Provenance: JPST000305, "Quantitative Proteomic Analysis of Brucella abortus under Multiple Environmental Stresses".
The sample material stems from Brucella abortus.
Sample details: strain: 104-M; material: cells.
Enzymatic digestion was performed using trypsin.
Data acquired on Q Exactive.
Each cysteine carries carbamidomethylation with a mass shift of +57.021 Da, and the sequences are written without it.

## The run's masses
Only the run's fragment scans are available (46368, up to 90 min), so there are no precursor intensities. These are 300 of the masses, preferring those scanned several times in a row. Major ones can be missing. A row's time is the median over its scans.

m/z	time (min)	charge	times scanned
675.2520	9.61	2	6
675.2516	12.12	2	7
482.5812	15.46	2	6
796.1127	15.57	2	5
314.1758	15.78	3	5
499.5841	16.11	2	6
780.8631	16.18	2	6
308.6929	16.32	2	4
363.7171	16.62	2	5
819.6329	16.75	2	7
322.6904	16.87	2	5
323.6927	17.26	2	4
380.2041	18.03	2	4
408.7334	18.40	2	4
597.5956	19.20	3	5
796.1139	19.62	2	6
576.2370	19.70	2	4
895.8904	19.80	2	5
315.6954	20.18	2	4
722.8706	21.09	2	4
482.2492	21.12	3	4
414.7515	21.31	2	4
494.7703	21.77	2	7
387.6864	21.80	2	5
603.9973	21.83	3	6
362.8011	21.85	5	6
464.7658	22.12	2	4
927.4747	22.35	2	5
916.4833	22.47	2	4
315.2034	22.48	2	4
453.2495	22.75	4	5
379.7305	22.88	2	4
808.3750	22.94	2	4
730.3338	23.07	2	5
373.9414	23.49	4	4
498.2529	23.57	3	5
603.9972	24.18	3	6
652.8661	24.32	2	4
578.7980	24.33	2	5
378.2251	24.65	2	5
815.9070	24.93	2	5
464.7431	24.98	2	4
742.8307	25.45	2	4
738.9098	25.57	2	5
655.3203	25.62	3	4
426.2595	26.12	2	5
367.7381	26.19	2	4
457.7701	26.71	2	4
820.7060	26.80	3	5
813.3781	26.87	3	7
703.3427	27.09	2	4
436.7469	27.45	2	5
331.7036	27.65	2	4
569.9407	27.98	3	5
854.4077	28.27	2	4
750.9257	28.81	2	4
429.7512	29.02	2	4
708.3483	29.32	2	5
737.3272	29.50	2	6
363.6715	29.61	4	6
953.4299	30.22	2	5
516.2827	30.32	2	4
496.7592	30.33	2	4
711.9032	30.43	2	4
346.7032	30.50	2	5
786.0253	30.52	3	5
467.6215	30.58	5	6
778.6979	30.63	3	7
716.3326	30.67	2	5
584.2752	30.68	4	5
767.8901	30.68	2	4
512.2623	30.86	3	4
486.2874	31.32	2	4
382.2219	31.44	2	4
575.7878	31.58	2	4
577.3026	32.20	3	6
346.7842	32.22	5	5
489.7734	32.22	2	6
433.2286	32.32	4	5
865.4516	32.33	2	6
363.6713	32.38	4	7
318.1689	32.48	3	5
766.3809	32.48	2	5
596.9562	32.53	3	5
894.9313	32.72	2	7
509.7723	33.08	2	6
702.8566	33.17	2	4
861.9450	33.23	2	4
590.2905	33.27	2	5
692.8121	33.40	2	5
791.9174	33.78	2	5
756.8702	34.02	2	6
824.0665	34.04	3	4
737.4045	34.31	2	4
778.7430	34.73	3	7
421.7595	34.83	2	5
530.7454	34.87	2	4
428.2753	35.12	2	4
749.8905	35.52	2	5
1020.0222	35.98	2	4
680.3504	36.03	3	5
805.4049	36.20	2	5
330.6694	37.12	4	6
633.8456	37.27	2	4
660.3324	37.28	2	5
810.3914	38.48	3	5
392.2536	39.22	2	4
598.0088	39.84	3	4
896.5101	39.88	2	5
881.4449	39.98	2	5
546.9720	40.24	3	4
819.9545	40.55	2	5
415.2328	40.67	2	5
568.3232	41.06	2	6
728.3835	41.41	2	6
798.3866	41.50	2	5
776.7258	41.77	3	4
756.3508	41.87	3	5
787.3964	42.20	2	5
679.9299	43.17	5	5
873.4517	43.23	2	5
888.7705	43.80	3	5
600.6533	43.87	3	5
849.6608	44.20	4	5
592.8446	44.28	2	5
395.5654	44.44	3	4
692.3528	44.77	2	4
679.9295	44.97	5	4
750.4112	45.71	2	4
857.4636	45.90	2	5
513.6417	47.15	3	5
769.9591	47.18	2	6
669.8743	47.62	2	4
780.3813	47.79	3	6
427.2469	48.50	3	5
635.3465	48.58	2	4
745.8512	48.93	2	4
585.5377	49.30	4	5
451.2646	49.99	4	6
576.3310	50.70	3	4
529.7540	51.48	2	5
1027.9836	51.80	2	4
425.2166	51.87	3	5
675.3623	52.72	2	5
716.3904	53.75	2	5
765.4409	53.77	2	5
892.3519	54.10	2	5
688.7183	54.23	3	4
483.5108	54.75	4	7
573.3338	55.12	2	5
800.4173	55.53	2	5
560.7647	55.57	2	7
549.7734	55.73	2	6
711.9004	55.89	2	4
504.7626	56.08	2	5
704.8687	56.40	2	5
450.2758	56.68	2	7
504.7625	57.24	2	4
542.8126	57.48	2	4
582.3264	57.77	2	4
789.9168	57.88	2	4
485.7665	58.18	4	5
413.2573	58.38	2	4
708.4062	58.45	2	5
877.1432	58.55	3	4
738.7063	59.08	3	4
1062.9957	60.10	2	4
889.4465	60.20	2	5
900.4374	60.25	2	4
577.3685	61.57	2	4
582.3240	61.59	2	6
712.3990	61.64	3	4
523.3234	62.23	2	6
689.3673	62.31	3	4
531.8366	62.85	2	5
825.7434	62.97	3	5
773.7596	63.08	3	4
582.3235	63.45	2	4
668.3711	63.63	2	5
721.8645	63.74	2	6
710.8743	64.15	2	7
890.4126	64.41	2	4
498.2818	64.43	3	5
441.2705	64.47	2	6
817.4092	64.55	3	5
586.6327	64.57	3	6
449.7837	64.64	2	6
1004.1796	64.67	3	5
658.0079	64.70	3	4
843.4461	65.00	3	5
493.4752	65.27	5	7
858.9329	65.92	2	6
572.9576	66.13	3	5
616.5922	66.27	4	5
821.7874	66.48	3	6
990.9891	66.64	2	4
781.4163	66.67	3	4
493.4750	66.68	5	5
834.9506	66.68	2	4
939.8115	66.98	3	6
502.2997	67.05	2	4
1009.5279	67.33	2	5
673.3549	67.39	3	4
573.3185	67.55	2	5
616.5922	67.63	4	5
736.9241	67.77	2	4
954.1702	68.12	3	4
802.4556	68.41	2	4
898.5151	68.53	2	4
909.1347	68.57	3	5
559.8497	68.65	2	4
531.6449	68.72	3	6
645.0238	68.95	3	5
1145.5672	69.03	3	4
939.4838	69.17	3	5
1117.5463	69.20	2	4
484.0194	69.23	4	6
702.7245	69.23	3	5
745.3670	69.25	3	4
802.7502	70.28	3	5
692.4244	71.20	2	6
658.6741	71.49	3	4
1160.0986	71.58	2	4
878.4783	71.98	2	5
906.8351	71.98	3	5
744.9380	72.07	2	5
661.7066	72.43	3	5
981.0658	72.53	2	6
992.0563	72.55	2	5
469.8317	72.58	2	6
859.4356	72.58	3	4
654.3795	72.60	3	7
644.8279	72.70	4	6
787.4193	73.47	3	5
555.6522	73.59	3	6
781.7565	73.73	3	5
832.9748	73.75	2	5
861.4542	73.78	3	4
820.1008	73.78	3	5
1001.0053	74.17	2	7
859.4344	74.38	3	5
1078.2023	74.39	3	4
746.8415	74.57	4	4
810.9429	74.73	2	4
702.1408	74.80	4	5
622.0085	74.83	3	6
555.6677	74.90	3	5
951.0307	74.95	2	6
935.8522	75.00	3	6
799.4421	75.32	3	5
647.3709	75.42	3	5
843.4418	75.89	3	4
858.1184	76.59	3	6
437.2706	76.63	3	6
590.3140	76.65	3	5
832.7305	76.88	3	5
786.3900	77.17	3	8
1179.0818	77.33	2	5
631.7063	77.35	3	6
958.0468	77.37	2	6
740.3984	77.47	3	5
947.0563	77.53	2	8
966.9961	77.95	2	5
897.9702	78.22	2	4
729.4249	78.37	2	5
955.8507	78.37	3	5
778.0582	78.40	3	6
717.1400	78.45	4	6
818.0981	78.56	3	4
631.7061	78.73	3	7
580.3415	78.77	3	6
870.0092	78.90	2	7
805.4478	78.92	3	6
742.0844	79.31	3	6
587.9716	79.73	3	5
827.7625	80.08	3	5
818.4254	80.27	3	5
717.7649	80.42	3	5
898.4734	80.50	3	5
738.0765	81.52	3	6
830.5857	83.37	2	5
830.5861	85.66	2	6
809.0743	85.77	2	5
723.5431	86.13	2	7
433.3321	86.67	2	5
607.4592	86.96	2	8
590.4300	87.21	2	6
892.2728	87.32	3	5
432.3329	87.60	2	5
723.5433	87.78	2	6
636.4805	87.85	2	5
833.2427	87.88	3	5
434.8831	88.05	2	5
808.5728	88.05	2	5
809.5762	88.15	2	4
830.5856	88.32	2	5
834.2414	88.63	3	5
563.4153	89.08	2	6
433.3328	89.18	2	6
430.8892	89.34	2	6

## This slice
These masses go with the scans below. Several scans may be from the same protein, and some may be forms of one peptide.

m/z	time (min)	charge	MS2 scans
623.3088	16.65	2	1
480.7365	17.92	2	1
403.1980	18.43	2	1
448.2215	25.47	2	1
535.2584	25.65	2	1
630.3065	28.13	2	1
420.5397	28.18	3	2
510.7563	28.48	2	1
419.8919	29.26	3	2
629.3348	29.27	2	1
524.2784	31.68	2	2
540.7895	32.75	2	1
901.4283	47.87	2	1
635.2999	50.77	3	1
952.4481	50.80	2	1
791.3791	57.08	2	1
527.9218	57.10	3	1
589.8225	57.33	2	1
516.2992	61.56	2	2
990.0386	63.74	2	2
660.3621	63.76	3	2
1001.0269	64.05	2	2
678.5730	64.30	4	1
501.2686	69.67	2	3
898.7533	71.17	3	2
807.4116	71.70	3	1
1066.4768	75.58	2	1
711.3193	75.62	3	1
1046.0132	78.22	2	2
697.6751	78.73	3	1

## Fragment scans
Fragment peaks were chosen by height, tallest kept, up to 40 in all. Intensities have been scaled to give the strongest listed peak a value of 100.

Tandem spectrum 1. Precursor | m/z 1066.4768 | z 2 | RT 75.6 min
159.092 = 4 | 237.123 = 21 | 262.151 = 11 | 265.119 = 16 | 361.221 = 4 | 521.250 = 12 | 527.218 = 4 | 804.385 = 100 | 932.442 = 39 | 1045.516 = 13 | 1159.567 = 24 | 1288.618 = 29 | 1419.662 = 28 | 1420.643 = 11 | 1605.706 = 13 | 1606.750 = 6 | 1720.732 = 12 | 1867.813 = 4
Proposed sequence: TYFDWMENIQPWCVSR
Confidence: near certain, 99%
Not ruled out: none
Source protein: Valine--tRNA ligase (valS, Q57DG5)
Fragment matches:
159.092 → imm(W)
237.123 → a2
262.151 → y2
265.119 → b2
361.221 → y3
521.250 → y4
527.218 → b4
804.385 → y6
932.442 → y7
1045.516 → y8
1159.567 → y9
1288.618 → y10
1419.662 → y11
1605.706 → y12
1720.732 → y13
1867.813 → y14

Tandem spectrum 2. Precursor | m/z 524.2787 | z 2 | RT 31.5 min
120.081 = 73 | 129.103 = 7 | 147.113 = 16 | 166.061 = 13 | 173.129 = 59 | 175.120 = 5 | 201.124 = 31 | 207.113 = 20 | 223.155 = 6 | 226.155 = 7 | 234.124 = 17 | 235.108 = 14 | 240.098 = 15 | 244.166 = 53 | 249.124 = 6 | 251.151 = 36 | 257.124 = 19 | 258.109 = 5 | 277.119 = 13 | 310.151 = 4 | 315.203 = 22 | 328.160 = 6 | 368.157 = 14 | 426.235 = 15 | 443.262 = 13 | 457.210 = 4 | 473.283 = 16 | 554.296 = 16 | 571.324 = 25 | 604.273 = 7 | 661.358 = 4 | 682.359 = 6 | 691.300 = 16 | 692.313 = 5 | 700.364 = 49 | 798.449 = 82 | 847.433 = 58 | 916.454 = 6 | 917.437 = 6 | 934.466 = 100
Proposed sequence: ISFEQQAPK
Confidence: near certain, 99%
Not ruled out: none
Source protein: Valine--tRNA ligase (valS, Q57DG5)
Fragment matches:
120.081 → imm(F)
129.103 → y1-H2O
147.113 → y1
173.129 → a2
201.124 → b2
207.113 → SF-CO internal
226.155 → y2-H2O
235.108 → SF internal
240.098 → EQ-H2O internal
244.166 → y2
249.124 → FE-CO internal
257.124 → QQ internal
258.109 → EQ internal
277.119 → FE internal
315.203 → y3
328.160 → QQA internal
426.235 → y4-NH3
443.262 → y4
554.296 → y5-NH3
571.324 → y5
682.359 → y6-H2O
700.364 → y6
847.433 → y7
916.454 → y8-H2O
917.437 → y8-NH3
934.466 → y8

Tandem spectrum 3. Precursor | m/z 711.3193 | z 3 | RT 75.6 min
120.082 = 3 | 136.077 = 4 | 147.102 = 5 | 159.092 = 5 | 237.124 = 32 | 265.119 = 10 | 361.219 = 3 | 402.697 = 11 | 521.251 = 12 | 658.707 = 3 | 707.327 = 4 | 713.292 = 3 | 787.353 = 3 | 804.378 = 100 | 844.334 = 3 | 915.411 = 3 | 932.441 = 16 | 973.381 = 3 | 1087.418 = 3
The same neutral mass as scan 1, at another charge and at about the same time. Recurring here: scan 1's b2, y3, y4, y6 and y7.
Proposed sequence: TYFDWMENIQPWCVSR
Confidence: near certain, 99%
Not ruled out: none
Source protein: Valine--tRNA ligase (valS, Q57DG5)
Fragment matches:
120.082 → imm(F)
136.077 → imm(Y)
159.092 → imm(W)
237.124 → a2
265.119 → b2
361.219 → y3
402.697 → y6²⁺
521.251 → y4
707.327 → y5
713.292 → b5
787.353 → y6-NH3
804.378 → y6
844.334 → b6
915.411 → y7-NH3
932.441 → y7
973.381 → b7
1087.418 → b8

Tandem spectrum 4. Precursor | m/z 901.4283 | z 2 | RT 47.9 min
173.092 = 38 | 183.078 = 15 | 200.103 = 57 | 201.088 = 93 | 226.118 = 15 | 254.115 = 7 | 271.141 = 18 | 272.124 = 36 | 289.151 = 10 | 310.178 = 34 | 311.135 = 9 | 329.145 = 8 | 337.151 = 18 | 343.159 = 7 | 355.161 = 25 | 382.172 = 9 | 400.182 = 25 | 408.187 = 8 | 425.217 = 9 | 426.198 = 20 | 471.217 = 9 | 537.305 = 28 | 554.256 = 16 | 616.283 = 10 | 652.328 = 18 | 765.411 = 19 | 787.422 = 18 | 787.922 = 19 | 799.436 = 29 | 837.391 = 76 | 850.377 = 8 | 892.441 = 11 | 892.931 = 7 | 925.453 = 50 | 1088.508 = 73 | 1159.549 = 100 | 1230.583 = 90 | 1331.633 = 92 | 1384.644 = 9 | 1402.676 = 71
Proposed sequence: AEAQATAAYCLDQVYK
Confidence: near certain, 99%
Not ruled out: none
Source protein: Valine--tRNA ligase (valS, Q57DG5)
Fragment matches:
173.092 → a2
183.078 → b2-H2O
200.103 → AQ internal
201.088 → b2
254.115 → b3-H2O
271.141 → AQA internal
272.124 → b3
310.178 → y2
311.135 → EAQ-H2O internal
329.145 → EAQ internal
343.159 → DQV internal
382.172 → b4-H2O
400.182 → b4
471.217 → b5
537.305 → y4
554.256 → b6-H2O
652.328 → y5
765.411 → y6
925.453 → y7
1088.508 → y8
1159.549 → y9
1230.583 → y10
1331.633 → y11
1384.644 → y12-H2O
1402.676 → y12

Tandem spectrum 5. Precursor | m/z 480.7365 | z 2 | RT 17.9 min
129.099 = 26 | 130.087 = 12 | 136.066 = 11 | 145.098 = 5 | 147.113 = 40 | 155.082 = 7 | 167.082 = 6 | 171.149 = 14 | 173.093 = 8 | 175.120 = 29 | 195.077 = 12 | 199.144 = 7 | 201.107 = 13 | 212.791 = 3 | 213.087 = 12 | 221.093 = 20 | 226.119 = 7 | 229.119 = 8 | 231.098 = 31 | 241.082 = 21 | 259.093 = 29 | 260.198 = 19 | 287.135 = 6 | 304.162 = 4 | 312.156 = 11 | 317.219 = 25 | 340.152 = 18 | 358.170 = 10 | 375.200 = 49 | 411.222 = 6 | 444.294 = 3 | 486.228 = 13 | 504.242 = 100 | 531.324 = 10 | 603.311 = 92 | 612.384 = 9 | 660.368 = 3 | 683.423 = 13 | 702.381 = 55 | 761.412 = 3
Proposed sequence: EEVVEAER
Confidence: near certain, 99%
Not ruled out: none
Source protein: Valine--tRNA ligase (valS, Q57DG5)
Fragment matches:
171.149 → VV-CO internal
175.120 → y1
199.144 → VV internal
229.119 → EV internal
231.098 → a2
241.082 → b2-H2O
259.093 → b2
287.135 → y2-NH3
304.162 → y2
340.152 → b3-H2O
358.170 → y3-NH3
375.200 → y3
486.228 → y4-H2O
504.242 → y4
603.311 → y5
702.381 → y6

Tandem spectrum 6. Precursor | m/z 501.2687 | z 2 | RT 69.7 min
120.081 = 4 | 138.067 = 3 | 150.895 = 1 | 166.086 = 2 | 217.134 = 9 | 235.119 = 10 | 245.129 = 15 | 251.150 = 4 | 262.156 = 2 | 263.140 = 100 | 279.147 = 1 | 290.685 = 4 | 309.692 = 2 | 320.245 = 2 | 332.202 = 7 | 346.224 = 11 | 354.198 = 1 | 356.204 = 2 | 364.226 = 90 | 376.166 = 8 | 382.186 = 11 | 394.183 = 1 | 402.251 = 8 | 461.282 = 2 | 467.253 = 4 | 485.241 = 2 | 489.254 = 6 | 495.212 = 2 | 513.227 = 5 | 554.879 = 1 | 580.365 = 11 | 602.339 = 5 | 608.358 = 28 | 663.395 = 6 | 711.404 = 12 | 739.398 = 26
Proposed sequence: LLHPFMPF
Confidence: very likely, 95%
Not ruled out: none
Source protein: Valine--tRNA ligase (valS, Q57DG5)
Fragment matches:
120.081 → imm(F)
166.086 → y1
235.119 → HP internal
245.129 → y2-H2O
251.150 → LH internal
263.140 → y2
346.224 → b3-H2O
382.186 → HPF internal
394.183 → y3
461.282 → b4
513.227 → HPFM internal
580.365 → a5
608.358 → b5
711.404 → a6
739.398 → b6

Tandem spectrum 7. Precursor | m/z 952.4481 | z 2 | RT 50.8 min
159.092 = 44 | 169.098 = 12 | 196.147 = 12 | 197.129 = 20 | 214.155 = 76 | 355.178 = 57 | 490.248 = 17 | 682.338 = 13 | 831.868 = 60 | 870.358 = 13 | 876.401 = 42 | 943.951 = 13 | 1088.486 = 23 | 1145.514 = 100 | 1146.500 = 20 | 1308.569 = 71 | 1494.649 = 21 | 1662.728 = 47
Proposed sequence: QIPAWYGPDGHCFVEK
Confidence: very likely, 90%
Not ruled out: none
Source protein: Valine--tRNA ligase (valS, Q57DG5)
Fragment matches:
159.092 → imm(W)
169.098 → PA internal
214.155 → a2
355.178 → PAW internal
831.868 → y14²⁺
876.401 → y7
1088.486 → y9
1145.514 → y10
1308.569 → y11
1494.649 → y12
1662.728 → y14

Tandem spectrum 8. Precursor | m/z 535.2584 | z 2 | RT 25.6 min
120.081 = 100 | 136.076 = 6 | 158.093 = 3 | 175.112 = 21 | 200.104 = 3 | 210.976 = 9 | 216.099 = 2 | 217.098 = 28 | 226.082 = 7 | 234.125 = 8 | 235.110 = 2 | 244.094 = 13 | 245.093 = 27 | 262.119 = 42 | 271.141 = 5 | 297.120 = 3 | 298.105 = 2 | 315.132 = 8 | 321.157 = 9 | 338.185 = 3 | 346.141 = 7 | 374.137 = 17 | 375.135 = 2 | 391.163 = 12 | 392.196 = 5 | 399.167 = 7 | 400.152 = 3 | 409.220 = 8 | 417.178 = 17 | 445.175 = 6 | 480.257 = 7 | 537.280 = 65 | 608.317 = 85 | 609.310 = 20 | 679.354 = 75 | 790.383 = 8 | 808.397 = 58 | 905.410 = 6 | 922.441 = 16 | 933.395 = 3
Proposed sequence: FNEAAGAAYR
Confidence: near certain, 99%
Not ruled out: none
Source protein: Valine--tRNA ligase (valS, Q57DG5)
Fragment matches:
120.081 → imm(F)
136.076 → imm(Y)
158.093 → y1-NH3
200.104 → AAG internal
216.099 → NE-CO internal
226.082 → NE-H2O internal
234.125 → a2
235.110 → AY internal
244.094 → NE internal
245.093 → b2-NH3
262.119 → b2
271.141 → AAGA internal
297.120 → NEA-H2O internal
315.132 → NEA internal
321.157 → y2-NH3
338.185 → y2
374.137 → b3-NH3
391.163 → b3
392.196 → y3-NH3
409.220 → y3
445.175 → b4-NH3
480.257 → y4
537.280 → y5
608.317 → y6
679.354 → y7
790.383 → y8-H2O
808.397 → y8
905.410 → y9-NH3
922.441 → y9

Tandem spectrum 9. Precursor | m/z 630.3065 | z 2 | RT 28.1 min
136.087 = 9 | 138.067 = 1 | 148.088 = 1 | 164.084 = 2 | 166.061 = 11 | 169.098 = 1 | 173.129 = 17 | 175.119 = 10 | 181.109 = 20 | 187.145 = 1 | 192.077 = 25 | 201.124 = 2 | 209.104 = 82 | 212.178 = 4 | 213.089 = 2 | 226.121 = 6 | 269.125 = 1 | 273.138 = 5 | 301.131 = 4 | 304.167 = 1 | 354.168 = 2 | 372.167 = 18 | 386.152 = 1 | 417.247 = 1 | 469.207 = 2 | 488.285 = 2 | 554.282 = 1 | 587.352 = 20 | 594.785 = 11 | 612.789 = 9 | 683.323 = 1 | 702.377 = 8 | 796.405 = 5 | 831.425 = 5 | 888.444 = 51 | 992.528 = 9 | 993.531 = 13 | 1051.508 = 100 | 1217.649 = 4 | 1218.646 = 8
Proposed sequence: AHYGEDVALER
Confidence: near certain, 99%
Not ruled out: none
Source protein: Valine--tRNA ligase (valS, Q57DG5)
Fragment matches:
175.119 → y1
181.109 → a2
209.104 → b2
273.138 → HY-CO internal
301.131 → HY internal
372.167 → b3
417.247 → y3
488.285 → y4
587.352 → y5
594.785 → y10²⁺
702.377 → y6
831.425 → y7
888.444 → y8
1051.508 → y9
Further peaks fit a co-eluting peptide: TVDPAGQPQPVIENQHR/3 at m/z 629.32, with b2 201.124, y4 554.282, y5 683.323, y6 796.405, y8 992.528, y10 1217.649

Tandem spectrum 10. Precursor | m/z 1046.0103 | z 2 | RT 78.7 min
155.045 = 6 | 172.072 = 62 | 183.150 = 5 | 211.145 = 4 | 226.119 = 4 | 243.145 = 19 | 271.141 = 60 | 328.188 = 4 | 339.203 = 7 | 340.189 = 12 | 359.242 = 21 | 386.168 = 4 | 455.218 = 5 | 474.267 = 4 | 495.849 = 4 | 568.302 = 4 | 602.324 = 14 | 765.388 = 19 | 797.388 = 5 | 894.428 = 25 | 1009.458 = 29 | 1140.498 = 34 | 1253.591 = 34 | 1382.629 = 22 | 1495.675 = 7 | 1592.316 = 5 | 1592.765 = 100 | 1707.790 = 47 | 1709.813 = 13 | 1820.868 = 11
Proposed sequence: GNVIDPLELMDEYGADALR
Confidence: near certain, 99%
Not ruled out: none
Source protein: Valine--tRNA ligase (valS, Q57DG5)
Fragment matches:
155.045 → b2-NH3
172.072 → b2
183.150 → PL-CO internal
211.145 → PL internal
243.145 → a3
271.141 → b3
328.188 → VID internal
340.189 → PLE internal
359.242 → y3
474.267 → y4
602.324 → y6
765.388 → y7
894.428 → y8
1009.458 → y9
1140.498 → y10
1253.591 → y11
1382.629 → y12
1592.765 → y14
1707.790 → y15
1820.868 → y16

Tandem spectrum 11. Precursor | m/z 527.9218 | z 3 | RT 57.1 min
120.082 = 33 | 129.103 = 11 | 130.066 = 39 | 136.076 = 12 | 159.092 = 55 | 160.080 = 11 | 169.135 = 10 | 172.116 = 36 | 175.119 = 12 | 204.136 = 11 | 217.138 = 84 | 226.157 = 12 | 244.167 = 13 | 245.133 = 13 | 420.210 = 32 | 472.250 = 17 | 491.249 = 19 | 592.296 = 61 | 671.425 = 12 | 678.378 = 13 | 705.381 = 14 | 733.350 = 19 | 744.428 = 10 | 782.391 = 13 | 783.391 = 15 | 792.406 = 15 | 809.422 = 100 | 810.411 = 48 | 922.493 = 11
Proposed sequence: MTEELWSLTASEGK
Confidence: very likely, 90%
Not ruled out: none
Source protein: Valine--tRNA ligase (valS, Q57DG5)
Fragment matches:
129.103 → y1-H2O
159.092 → imm(W)
204.136 → y2
420.210 → y4
491.249 → y5
592.296 → y6
705.381 → y7
792.406 → y8

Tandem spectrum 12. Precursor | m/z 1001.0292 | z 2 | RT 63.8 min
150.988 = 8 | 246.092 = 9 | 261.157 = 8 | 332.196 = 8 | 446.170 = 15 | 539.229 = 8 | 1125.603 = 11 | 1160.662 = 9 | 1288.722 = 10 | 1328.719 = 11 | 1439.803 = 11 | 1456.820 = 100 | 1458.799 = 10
Proposed sequence: AEMNVPAGAIAPVVVLDANK + a sodium ion in place of a proton (+21.982 Da) (site open)
Confidence: toss-up, 40%
Not ruled out: none
Source protein: Valine--tRNA ligase (valS, Q57DG5), if the peptide is right
Fragment matches:
246.092 → MN internal
261.157 → y2
332.196 → y3
446.170 → b4
1160.662 → y11
1288.722 → y13
1439.803 → y15-NH3
1456.820 → y15

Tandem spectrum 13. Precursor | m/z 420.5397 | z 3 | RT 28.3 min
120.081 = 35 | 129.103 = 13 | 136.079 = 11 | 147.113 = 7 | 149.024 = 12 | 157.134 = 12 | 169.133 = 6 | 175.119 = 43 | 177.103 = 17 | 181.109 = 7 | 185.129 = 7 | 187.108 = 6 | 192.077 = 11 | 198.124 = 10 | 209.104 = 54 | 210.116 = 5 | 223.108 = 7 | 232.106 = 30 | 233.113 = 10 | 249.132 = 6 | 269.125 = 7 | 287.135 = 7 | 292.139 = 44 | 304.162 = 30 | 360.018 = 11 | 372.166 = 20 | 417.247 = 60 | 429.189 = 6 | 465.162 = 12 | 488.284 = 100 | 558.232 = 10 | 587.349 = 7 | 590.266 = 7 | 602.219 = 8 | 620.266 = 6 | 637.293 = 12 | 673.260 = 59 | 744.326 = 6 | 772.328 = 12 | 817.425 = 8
Same neutral mass as scan 9, in a different charge state and at about the same time. Shared peaks include that scan's b2, b3, y1, y3, y4 and y5.
Proposed sequence: AHYGEDVALER
Confidence: near certain, 99%
Not ruled out: none
Source protein: Valine--tRNA ligase (valS, Q57DG5)
Fragment matches:
157.134 → AL-CO internal
175.119 → y1
181.109 → a2
185.129 → AL internal
209.104 → b2
287.135 → y2-NH3
304.162 → y2
372.166 → b3
417.247 → y3
429.189 → b4
465.162 → YGED internal
488.284 → y4
558.232 → b5
587.349 → y5
673.260 → b6
772.328 → b7

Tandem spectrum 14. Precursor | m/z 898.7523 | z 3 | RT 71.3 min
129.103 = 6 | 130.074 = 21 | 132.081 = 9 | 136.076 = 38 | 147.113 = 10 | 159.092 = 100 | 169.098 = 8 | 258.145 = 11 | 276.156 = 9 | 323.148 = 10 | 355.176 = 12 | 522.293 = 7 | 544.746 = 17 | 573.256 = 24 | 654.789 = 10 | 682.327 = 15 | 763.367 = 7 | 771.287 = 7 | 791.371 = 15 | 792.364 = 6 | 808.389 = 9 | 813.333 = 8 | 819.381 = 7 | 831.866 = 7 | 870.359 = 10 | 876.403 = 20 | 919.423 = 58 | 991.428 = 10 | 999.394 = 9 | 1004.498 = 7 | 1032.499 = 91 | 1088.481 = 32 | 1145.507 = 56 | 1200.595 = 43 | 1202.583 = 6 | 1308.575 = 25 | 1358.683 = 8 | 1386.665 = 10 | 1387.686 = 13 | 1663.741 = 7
Relative to scan 7, this peptide measures about 790.35 Da heavier. Shared peaks include that scan's y7, y9, y10, y11 and y14²⁺.
Proposed sequence: (-17.03)-QLWWGHQIPAWYGPDGHCFVEK
Confidence: near certain, 99%
Not ruled out: none
Source protein: Valine--tRNA ligase (valS, Q57DG5)
Fragment matches:
129.103 → y1-H2O
136.076 → imm(Y)
147.113 → y1
159.092 → imm(W)
169.098 → PA internal
258.145 → y2-H2O
276.156 → y2
323.148 → GHQ internal
355.176 → PAW internal
522.293 → y4
544.746 → y9²⁺
573.256 → y10²⁺
654.789 → y11²⁺
682.327 → y5
763.367 → a6
791.371 → b6
819.381 → y6
831.866 → y14²⁺
876.403 → y7
919.423 → b7
991.428 → y8
1032.499 → b8
1088.481 → y9
1145.507 → y10
1200.595 → b10
1308.575 → y11
1358.683 → a11
1386.665 → b11

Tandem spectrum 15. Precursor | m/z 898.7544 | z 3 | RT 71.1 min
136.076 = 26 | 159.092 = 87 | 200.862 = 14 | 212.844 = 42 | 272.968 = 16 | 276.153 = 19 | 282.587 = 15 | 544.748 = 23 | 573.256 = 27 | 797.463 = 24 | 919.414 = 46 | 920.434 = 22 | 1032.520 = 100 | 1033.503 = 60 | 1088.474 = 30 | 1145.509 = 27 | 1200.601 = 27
The same precursor as scan 14 and at about the same time. Shared peaks include scan 14's b7, b8, b10, y2, y9, y9²⁺, y10 and y10²⁺.
Proposed sequence: (-17.03)-QLWWGHQIPAWYGPDGHCFVEK
Confidence: very likely, 90%
Not ruled out: none
Source protein: Valine--tRNA ligase (valS, Q57DG5)
Fragment matches:
136.076 → imm(Y)
159.092 → imm(W)
276.153 → y2
544.748 → y9²⁺
573.256 → y10²⁺
919.414 → b7
1032.520 → b8
1088.474 → y9
1145.509 → y10
1200.601 → b10

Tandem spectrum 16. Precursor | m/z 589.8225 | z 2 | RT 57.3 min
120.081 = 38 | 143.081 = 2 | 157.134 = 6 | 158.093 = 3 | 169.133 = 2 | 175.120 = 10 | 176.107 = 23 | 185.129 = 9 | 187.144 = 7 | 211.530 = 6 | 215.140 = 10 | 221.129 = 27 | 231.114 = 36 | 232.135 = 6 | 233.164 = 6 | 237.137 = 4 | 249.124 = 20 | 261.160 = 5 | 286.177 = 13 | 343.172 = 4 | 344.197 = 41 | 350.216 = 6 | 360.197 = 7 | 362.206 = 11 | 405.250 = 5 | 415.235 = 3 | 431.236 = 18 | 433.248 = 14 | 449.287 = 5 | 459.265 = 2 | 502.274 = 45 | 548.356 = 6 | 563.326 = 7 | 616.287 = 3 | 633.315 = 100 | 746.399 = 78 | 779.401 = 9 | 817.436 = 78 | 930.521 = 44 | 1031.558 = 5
Proposed sequence: FTLAIMAAQGR
Confidence: near certain, 99%
Not ruled out: none
Source protein: Valine--tRNA ligase (valS, Q57DG5)
Fragment matches:
120.081 → imm(F)
143.081 → AA internal
157.134 → LA-CO internal
158.093 → y1-NH3
175.120 → y1
185.129 → LA internal
187.144 → TL-CO internal
215.140 → TL internal
221.129 → a2
231.114 → b2-H2O
249.124 → b2
286.177 → TLA internal
343.172 → y3-NH3
344.197 → b3-H2O
360.197 → y3
362.206 → b3
405.250 → a4
415.235 → b4-H2O
431.236 → y4
433.248 → b4
502.274 → y5
616.287 → y6-NH3
633.315 → y6
746.399 → y7
817.436 → y8
930.521 → y9
1031.558 → y10

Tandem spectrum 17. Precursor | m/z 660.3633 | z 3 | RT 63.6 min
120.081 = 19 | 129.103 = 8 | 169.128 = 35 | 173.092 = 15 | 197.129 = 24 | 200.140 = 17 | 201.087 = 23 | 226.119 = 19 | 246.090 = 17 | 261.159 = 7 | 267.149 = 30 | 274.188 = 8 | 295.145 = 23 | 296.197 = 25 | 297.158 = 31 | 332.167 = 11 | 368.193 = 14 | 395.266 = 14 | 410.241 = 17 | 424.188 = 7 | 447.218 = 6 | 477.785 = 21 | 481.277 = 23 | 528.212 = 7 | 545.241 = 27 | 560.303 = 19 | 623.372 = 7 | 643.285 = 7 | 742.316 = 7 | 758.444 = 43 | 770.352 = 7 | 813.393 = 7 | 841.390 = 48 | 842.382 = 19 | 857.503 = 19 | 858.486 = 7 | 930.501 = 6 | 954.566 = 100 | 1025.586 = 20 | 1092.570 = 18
Proposed sequence: AEMNVPAGAIAPVVVLDANK
Confidence: near certain, 99%
Not ruled out: none
Source protein: Valine--tRNA ligase (valS, Q57DG5)
Fragment matches:
129.103 → y1-H2O
173.092 → a2
197.129 → VP internal
201.087 → b2
226.119 → PAG internal
246.090 → MN internal
261.159 → y2
296.197 → PVV internal
297.158 → PAGA internal
395.266 → PVVV internal
410.241 → PAGAI internal
447.218 → y4
477.785 → y9²⁺
481.277 → PAGAIA internal
528.212 → b5-NH3
545.241 → b5
560.303 → y5
758.444 → y7
770.352 → b8
813.393 → a9
841.390 → b9
857.503 → y8
954.566 → y9
1025.586 → y10

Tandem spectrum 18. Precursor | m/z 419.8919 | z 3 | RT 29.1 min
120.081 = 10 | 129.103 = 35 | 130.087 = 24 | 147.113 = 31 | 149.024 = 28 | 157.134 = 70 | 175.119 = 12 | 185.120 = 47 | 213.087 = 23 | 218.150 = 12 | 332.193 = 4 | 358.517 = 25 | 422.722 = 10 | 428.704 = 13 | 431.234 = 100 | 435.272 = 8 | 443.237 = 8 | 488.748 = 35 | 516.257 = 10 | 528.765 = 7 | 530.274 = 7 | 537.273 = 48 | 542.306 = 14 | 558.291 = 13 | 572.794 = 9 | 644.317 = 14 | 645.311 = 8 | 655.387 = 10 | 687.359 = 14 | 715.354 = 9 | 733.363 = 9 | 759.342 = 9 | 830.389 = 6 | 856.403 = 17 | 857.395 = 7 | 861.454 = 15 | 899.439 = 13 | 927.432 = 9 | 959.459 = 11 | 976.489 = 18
Proposed sequence: LAPDFRPENAK
Confidence: near certain, 99%
Not ruled out: none
Source protein: Valine--tRNA ligase (valS, Q57DG5)
Fragment matches:
120.081 → imm(F)
129.103 → y1-H2O
130.087 → y1-NH3
147.113 → y1
157.134 → a2
213.087 → PD internal
218.150 → y2
332.193 → y3
358.517 → y9³⁺
422.722 → y7-NH3²⁺
431.234 → y7²⁺
488.748 → y8²⁺
516.257 → PDFR internal
528.765 → y9-NH3²⁺
530.274 → FRPE internal
537.273 → y9²⁺
558.291 → y5
572.794 → y10²⁺
861.454 → y7
959.459 → y8-NH3
976.489 → y8

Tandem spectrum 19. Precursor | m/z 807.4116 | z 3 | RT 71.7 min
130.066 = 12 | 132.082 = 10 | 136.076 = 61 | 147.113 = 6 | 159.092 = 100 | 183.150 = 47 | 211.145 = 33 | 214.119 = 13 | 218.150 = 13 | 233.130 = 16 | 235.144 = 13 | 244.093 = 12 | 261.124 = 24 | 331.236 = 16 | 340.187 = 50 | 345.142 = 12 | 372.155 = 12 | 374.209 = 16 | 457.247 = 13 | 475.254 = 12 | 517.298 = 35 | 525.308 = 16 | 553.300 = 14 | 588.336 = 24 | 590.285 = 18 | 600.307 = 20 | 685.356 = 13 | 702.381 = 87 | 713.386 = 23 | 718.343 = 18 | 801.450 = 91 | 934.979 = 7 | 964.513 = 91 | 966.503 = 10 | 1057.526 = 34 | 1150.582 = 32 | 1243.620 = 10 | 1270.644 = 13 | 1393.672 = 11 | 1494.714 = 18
Proposed sequence: GGVPIEPYLTDQWYVNAGELAK
Confidence: near certain, 99%
Not ruled out: none
Source protein: Valine--tRNA ligase (valS, Q57DG5)
Fragment matches:
136.076 → imm(Y)
147.113 → y1
159.092 → imm(W)
183.150 → PI-CO internal
211.145 → PI internal
214.119 → b3
218.150 → y2
233.130 → PY-CO internal
244.093 → DQ internal
261.124 → PY internal
331.236 → y3
340.187 → PIE internal
345.142 → TDQ internal
372.155 → NAGE internal
374.209 → PYL internal
475.254 → PYLT internal
517.298 → y5
525.308 → a6
553.300 → b6
588.336 → y6
590.285 → PYLTD internal
600.307 → PIEPY internal
685.356 → y7-NH3
702.381 → y7
713.386 → PIEPYL internal
718.343 → PYLTDQ internal
801.450 → y8
964.513 → y9
1150.582 → y10
1270.644 → b12
1393.672 → y12
1494.714 → y13

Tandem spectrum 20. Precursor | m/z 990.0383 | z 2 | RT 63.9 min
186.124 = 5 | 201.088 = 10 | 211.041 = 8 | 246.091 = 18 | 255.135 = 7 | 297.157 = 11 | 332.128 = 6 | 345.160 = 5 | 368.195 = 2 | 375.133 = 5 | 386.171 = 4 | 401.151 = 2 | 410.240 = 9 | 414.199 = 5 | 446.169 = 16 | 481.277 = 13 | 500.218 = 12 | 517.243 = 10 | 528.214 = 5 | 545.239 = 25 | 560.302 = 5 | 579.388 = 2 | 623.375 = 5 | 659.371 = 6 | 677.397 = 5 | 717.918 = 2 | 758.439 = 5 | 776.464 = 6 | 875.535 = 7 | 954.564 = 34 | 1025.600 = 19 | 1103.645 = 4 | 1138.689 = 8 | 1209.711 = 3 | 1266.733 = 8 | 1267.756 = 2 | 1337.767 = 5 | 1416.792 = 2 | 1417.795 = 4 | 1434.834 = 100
Same neutral mass as scan 17, at another charge and at about the same time. Shared peaks include that scan's b2, b5, y5, y7, y9 and y10.
Proposed sequence: AEMNVPAGAIAPVVVLDANK
Confidence: near certain, 99%
Not ruled out: none
Source protein: Valine--tRNA ligase (valS, Q57DG5)
Fragment matches:
201.088 → b2
246.091 → MN internal
297.157 → PAGA internal
332.128 → b3
345.160 → MNV internal
375.133 → EMN internal
410.240 → PAGAI internal
414.199 → LDAN internal
446.169 → b4
481.277 → PAGAIA internal
517.243 → a5
528.214 → b5-NH3
545.239 → b5
560.302 → y5
623.375 → PVVVLD internal
659.371 → y6
717.918 → y15²⁺
758.439 → y7
954.564 → y9
1025.600 → y10
1138.689 → y11
1209.711 → y12
1266.733 → y13
1337.767 → y14
1417.795 → y15-NH3
1434.834 → y15

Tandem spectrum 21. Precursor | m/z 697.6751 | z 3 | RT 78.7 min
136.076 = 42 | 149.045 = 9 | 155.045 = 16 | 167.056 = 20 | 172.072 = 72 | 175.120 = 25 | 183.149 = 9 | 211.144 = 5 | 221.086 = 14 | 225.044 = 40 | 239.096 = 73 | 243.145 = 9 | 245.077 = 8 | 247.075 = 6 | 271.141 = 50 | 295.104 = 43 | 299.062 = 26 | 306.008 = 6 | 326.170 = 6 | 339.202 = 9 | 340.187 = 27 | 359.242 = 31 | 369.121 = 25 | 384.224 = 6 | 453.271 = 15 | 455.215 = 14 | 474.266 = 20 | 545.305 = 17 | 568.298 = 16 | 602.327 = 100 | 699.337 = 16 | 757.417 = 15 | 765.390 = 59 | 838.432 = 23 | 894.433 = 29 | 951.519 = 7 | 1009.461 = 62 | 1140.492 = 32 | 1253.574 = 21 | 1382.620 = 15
Same neutral mass as scan 10, in a different charge state and at about the same time. Recurring here: that scan's y4, y6, y7, y8, y9, y10, y11 and y12.
Proposed sequence: GNVIDPLELMDEYGADALR
Confidence: near certain, 99%
Not ruled out: none
Source protein: Valine--tRNA ligase (valS, Q57DG5)
Fragment matches:
136.076 → imm(Y)
155.045 → b2-NH3
172.072 → b2
175.120 → y1
183.149 → PL-CO internal
211.144 → PL internal
243.145 → a3
245.077 → DE internal
247.075 → MD internal
271.141 → b3
326.170 → IDP internal
340.187 → PLE internal
359.242 → y3
384.224 → b4
453.271 → PLEL internal
455.215 → DPLE internal
474.266 → y4
545.305 → y5
602.327 → y6
699.337 → PLELMD internal
765.390 → y7
838.432 → b8
894.433 → y8
951.519 → b9
1009.461 → y9
1140.492 → y10
1253.574 → y11
1382.620 → y12

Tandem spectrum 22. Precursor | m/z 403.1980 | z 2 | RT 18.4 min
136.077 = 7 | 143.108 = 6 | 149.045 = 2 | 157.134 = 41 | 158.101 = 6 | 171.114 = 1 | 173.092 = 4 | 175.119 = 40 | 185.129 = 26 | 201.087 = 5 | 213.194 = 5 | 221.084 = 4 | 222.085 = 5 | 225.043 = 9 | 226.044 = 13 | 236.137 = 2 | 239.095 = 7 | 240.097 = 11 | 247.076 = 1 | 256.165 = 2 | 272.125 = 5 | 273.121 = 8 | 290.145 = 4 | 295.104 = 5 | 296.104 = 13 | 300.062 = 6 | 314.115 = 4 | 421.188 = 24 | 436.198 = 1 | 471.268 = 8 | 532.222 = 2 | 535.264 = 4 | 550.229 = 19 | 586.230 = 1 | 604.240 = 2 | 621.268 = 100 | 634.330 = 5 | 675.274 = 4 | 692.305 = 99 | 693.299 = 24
Proposed sequence: IAAEMDR
Confidence: near certain, 99%
Not ruled out: none
Source protein: Valine--tRNA ligase (valS, Q57DG5)
Fragment matches:
157.134 → a2
173.092 → AE-CO internal
175.119 → y1
185.129 → b2
201.087 → AE internal
247.076 → MD internal
256.165 → b3
272.125 → AAE internal
273.121 → y2-NH3
290.145 → y2
421.188 → y3
532.222 → y4-H2O
550.229 → y4
604.240 → y5-NH3
621.268 → y5
675.274 → y6-NH3
692.305 → y6

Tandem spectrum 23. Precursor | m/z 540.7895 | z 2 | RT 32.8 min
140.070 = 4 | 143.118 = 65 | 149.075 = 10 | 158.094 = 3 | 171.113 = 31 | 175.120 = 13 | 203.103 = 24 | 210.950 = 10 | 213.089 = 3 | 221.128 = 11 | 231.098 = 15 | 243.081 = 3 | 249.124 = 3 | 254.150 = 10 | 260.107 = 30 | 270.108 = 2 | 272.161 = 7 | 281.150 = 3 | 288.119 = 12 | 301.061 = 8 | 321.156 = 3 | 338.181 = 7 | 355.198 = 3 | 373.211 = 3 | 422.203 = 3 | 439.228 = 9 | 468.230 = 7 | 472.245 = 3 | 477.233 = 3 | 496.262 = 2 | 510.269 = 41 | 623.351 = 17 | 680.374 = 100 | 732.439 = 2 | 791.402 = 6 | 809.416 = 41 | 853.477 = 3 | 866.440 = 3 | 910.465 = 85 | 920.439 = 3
Proposed sequence: AVTEGIATYR
Confidence: near certain, 99%
Not ruled out: none
Source protein: Valine--tRNA ligase (valS, Q57DG5)
Fragment matches:
143.118 → a2
158.094 → y1-NH3
171.113 → b2
175.120 → y1
203.103 → TE-CO internal
213.089 → TE-H2O internal
231.098 → TE internal
254.150 → b3-H2O
270.108 → TEG-H2O internal
272.161 → b3
288.119 → TEG internal
321.156 → y2-NH3
338.181 → y2
422.203 → y3-NH3
439.228 → y3
496.262 → y9-H2O²⁺
510.269 → y4
623.351 → y5
680.374 → y6
791.402 → y7-H2O
809.416 → y7
910.465 → y8

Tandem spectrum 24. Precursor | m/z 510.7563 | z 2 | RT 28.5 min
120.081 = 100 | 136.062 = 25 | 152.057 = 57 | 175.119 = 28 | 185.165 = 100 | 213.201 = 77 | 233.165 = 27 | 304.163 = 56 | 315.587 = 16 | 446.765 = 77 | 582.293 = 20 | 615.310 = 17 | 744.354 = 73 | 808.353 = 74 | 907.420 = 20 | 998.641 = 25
Proposed sequence: IVELM(+15.99)DER
Confidence: near certain, 99%
Not ruled out: none
Source protein: Valine--tRNA ligase (valS, Q57DG5)
Fragment matches:
175.119 → y1
185.165 → a2
304.163 → y2
615.310 → y5-CH4SO
744.354 → y6-CH4SO
808.353 → y6
907.420 → y7

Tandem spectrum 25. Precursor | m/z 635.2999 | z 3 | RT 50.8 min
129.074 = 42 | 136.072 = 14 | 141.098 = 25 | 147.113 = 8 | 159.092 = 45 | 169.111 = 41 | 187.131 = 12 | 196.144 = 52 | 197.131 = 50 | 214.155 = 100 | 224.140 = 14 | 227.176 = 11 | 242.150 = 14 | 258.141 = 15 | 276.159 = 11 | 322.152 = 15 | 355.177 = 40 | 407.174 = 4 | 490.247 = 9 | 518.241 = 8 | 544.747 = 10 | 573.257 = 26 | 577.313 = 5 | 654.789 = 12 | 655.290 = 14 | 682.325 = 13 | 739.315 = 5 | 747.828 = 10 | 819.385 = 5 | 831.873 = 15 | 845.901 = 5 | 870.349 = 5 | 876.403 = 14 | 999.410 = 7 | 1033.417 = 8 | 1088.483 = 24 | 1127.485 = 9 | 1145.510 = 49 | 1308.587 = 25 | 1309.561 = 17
The same neutral mass as scan 7, in a different charge state and at about the same time. The peaks in common include scan 7's y7, y9, y10 and y14²⁺.
Proposed sequence: QIPAWYGPDGHCFVEK
Confidence: near certain, 99%
Not ruled out: none
Source protein: Valine--tRNA ligase (valS, Q57DG5)
Fragment matches:
147.113 → y1
159.092 → imm(W)
214.155 → a2
224.140 → b2-H2O
242.150 → b2
276.159 → y2
355.177 → PAW internal
407.174 → WYG internal
518.241 → PAWY internal
544.747 → y9²⁺
573.257 → y10²⁺
654.789 → y11²⁺
655.290 → y11²⁺ iso1
682.325 → y5
739.315 → y12-NH3²⁺
747.828 → y12²⁺
819.385 → y6
831.873 → y14²⁺
876.403 → y7
1088.483 → y9
1127.485 → y10-H2O
1145.510 → y10

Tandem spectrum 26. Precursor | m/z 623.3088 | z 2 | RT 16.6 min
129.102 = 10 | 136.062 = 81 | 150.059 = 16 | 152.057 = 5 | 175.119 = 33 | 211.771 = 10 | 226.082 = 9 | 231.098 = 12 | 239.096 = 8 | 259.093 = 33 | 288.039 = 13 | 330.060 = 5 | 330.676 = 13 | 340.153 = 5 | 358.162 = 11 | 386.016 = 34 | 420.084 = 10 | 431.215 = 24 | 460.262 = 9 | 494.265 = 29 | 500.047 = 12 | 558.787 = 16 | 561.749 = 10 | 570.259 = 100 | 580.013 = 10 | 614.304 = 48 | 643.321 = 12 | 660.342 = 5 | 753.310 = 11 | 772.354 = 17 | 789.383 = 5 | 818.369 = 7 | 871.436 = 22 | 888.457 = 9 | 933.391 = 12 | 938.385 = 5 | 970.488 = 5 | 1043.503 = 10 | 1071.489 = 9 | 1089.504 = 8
Compared with scan 5, this peptide measures about 285.14 Da heavier. The peaks in common include scan 5's b2 and y1. Shifted by that mass: that scan's y3 to 660.342 (y5 here), y4 to 789.383 (y6 here), y5 to 888.457 (y7 here).
Proposed sequence: EEVVEAERER
Confidence: near certain, 99%
Not ruled out: none
Source protein: Valine--tRNA ligase (valS, Q57DG5)
Fragment matches:
175.119 → y1
231.098 → a2
259.093 → b2
330.676 → y5²⁺
340.153 → b3-H2O
358.162 → b3
460.262 → y3
494.265 → y8²⁺
558.787 → y9²⁺
614.304 → precursor-H2O²⁺
643.321 → y5-NH3
660.342 → y5
772.354 → y6-NH3
789.383 → y6
871.436 → y7-NH3
888.457 → y7
970.488 → y8-NH3
1043.503 → a9
1071.489 → b9

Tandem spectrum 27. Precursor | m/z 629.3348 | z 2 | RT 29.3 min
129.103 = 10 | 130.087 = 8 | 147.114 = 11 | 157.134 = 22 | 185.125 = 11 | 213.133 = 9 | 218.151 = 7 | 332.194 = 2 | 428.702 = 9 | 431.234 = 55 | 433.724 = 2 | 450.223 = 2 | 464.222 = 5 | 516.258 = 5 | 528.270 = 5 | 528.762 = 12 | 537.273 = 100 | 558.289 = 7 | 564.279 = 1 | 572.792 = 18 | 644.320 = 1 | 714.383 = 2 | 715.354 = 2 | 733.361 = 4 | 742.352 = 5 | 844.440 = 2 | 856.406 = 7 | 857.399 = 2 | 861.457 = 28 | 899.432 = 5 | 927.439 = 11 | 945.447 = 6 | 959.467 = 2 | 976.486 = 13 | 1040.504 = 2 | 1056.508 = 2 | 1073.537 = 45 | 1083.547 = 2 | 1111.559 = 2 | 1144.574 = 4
The same neutral mass as scan 18, at another charge and at about the same time. The peaks in common include scan 18's y2, y3, y5, y7, y7²⁺, y8, y9²⁺ and y10²⁺.
Proposed sequence: LAPDFRPENAK
Confidence: near certain, 99%
Not ruled out: none
Source protein: Valine--tRNA ligase (valS, Q57DG5)
Fragment matches:
129.103 → y1-H2O
130.087 → y1-NH3
147.114 → y1
157.134 → a2
185.125 → b2
218.151 → y2
332.194 → y3
431.234 → y7²⁺
516.258 → PDFR internal
528.270 → y9-H2O²⁺
528.762 → y9-NH3²⁺
537.273 → y9²⁺
558.289 → y5
564.279 → y10-NH3²⁺
572.792 → y10²⁺
714.383 → y6
742.352 → PDFRPE internal
844.440 → y7-NH3
861.457 → y7
959.467 → y8-NH3
976.486 → y8
1056.508 → y9-NH3
1073.537 → y9
1111.559 → b10
1144.574 → y10

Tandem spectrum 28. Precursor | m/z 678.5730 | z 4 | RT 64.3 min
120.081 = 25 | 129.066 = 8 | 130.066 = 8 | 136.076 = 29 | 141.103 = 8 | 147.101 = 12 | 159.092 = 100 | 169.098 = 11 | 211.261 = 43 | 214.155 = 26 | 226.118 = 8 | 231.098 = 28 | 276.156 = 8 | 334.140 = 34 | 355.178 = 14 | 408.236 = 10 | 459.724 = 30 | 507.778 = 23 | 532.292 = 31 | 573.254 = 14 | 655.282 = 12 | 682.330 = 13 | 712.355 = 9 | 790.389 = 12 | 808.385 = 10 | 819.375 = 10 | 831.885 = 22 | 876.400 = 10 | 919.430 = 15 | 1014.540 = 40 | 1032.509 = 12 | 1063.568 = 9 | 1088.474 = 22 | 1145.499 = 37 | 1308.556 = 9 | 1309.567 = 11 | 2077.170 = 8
Compared with scan 15, the neutral mass is about 17.02 Da heavier. Recurring here: that scan's y2, y9, y10 and y10²⁺.
Proposed sequence: QLWWGHQIPAWYGPDGHCFVEK
Confidence: very likely, 90%
Not ruled out: none
Source protein: Valine--tRNA ligase (valS, Q57DG5)
Fragment matches:
120.081 → imm(F)
130.066 → y2-NH3²⁺
136.076 → imm(Y)
141.103 → PA-CO internal
159.092 → imm(W)
169.098 → PA internal
214.155 → a2
276.156 → y2
355.178 → PAW internal
459.724 → b7-H2O²⁺
573.254 → y10²⁺
682.330 → y5
790.389 → b6-H2O
808.385 → b6
819.375 → y6
831.885 → y14²⁺
876.400 → y7
919.430 → b7-NH3
1032.509 → b8-NH3
1088.474 → y9
1145.499 → y10
1308.556 → y11
1309.567 → y11 iso1

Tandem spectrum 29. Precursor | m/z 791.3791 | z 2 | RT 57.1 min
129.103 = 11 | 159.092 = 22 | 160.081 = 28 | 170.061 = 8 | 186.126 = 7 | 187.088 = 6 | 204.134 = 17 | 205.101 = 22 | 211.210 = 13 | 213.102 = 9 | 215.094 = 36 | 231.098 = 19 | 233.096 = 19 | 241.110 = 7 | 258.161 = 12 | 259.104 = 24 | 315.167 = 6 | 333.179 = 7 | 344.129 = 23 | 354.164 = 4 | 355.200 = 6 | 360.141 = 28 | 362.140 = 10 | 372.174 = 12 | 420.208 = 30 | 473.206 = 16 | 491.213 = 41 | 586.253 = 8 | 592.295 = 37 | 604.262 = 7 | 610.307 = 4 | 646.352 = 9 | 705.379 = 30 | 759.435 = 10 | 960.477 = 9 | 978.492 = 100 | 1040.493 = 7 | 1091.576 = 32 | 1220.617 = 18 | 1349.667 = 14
The same neutral mass as scan 11, at another charge and at about the same time. Recurring here: that scan's y2, y4, y6 and y7.
Proposed sequence: MTEELWSLTASEGK
Confidence: near certain, 99%
Not ruled out: none
Source protein: Valine--tRNA ligase (valS, Q57DG5)
Fragment matches:
129.103 → y1-H2O
159.092 → imm(W)
204.134 → y2
205.101 → a2
231.098 → TE internal
233.096 → b2
315.167 → y3-H2O
333.179 → y3
344.129 → b3-H2O
354.164 → EEL-H2O internal
360.141 → TEE internal
362.140 → b3
372.174 → EEL internal
420.208 → y4
586.253 → b5-H2O
592.295 → y6
604.262 → b5
705.379 → y7
960.477 → y9-H2O
978.492 → y9
1091.576 → y10
1220.617 → y11
1349.667 → y12

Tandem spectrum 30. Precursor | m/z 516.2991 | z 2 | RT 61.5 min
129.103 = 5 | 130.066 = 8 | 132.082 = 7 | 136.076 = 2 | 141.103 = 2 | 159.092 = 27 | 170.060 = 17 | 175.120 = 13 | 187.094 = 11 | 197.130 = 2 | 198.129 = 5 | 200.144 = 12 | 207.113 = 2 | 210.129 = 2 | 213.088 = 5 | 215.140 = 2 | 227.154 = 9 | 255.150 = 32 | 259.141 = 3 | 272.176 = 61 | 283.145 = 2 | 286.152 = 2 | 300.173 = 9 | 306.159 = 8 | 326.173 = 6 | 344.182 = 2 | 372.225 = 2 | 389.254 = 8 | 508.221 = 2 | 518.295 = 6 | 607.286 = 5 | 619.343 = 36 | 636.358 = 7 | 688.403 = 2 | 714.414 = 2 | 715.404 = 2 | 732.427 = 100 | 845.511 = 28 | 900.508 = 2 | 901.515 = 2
Proposed sequence: WILTELTR
Confidence: near certain, 99%
Not ruled out: none
Source protein: Valine--tRNA ligase (valS, Q57DG5)
Fragment matches:
159.092 → imm(W)
175.120 → y1
197.130 → LT-H2O internal
215.140 → LT internal
259.141 → y2-NH3
272.176 → a2
300.173 → b2
326.173 → LTE-H2O internal
344.182 → LTE internal
372.225 → y3-NH3
389.254 → y3
518.295 → y4
619.343 → y5
714.414 → y6-H2O
715.404 → y6-NH3
732.427 → y6
845.511 → y7

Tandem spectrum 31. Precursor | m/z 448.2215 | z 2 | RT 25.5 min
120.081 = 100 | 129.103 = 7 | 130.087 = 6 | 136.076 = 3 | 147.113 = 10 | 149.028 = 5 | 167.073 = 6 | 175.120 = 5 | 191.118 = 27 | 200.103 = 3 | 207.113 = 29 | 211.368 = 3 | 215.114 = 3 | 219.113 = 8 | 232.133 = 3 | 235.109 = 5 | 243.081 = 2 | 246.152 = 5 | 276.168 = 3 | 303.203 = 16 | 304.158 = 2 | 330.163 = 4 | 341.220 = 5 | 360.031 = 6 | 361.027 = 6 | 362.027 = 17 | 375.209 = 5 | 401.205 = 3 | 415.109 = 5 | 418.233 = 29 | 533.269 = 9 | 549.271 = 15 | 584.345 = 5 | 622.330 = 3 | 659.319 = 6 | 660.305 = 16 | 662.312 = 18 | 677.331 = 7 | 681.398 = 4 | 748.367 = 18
Proposed sequence: FAQMN(+0.98)GVK
Confidence: near certain, 99%
Not ruled out: none
Source protein: Valine--tRNA ligase (valS, Q57DG5)
Fragment matches:
120.081 → imm(F)
129.103 → y1-H2O
130.087 → y1-NH3
147.113 → y1
191.118 → a2
200.103 → AQ internal
219.113 → b2
303.203 → y3
401.205 → y4-NH3
418.233 → y4
549.271 → y5
660.305 → y6-NH3
677.331 → y6
748.367 → y7

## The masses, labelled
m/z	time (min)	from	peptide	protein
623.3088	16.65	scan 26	EEVVEAERER	valS
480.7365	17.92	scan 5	EEVVEAER	valS
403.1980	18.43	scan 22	IAAEMDR	valS
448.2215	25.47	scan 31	FAQMN(+0.98)GVK	valS
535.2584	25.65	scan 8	FNEAAGAAYR	valS
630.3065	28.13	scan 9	AHYGEDVALER	valS
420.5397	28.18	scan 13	AHYGEDVALER	valS
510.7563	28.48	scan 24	IVELM(+15.99)DER	valS
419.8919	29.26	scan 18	LAPDFRPENAK	valS
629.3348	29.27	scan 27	LAPDFRPENAK	valS
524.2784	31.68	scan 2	ISFEQQAPK	valS
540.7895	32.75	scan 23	AVTEGIATYR	valS
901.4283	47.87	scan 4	AEAQATAAYCLDQVYK	valS
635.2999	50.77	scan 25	QIPAWYGPDGHCFVEK	valS
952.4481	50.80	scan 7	QIPAWYGPDGHCFVEK	valS
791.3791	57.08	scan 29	MTEELWSLTASEGK	valS
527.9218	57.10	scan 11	MTEELWSLTASEGK	valS
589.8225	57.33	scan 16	FTLAIMAAQGR	valS
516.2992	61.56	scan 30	WILTELTR	valS
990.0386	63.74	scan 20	AEMNVPAGAIAPVVVLDANK	valS
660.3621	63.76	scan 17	AEMNVPAGAIAPVVVLDANK	valS
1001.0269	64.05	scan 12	AEMNVPAGAIAPVVVLDANK with a sodium ion in place of a proton (+21.982 Da) (unlocalised) (only a guess)	valS, if the peptide is right
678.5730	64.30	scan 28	QLWWGHQIPAWYGPDGHCFVEK	valS
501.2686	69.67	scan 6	LLHPFMPF	valS
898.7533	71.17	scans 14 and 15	(-17.03)-QLWWGHQIPAWYGPDGHCFVEK	valS
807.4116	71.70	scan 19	GGVPIEPYLTDQWYVNAGELAK	valS
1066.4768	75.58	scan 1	TYFDWMENIQPWCVSR	valS
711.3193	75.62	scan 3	TYFDWMENIQPWCVSR	valS
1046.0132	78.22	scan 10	GNVIDPLELMDEYGADALR	valS
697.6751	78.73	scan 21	GNVIDPLELMDEYGADALR	valS

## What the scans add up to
- Scans 1, 2, 3, 4, 5, 6, 7, 8, 9, 10, 11, 13, 14, 15, 16, 17, 18, 19, 20, 21, 22, 23, 24, 25, 26, 27, 28, 29, 30 and 31: 21 peptides of Valine--tRNA ligase (valS, Q57DG5). These scans cover residues 348-355, 374-395, 416-453, 464-474, 560-589, 614-632, 638-645, 649-668, 695-732, 772-791, 813-821, 857-863 and 879-888 of its 910 residues. Scan 12 may belong here too.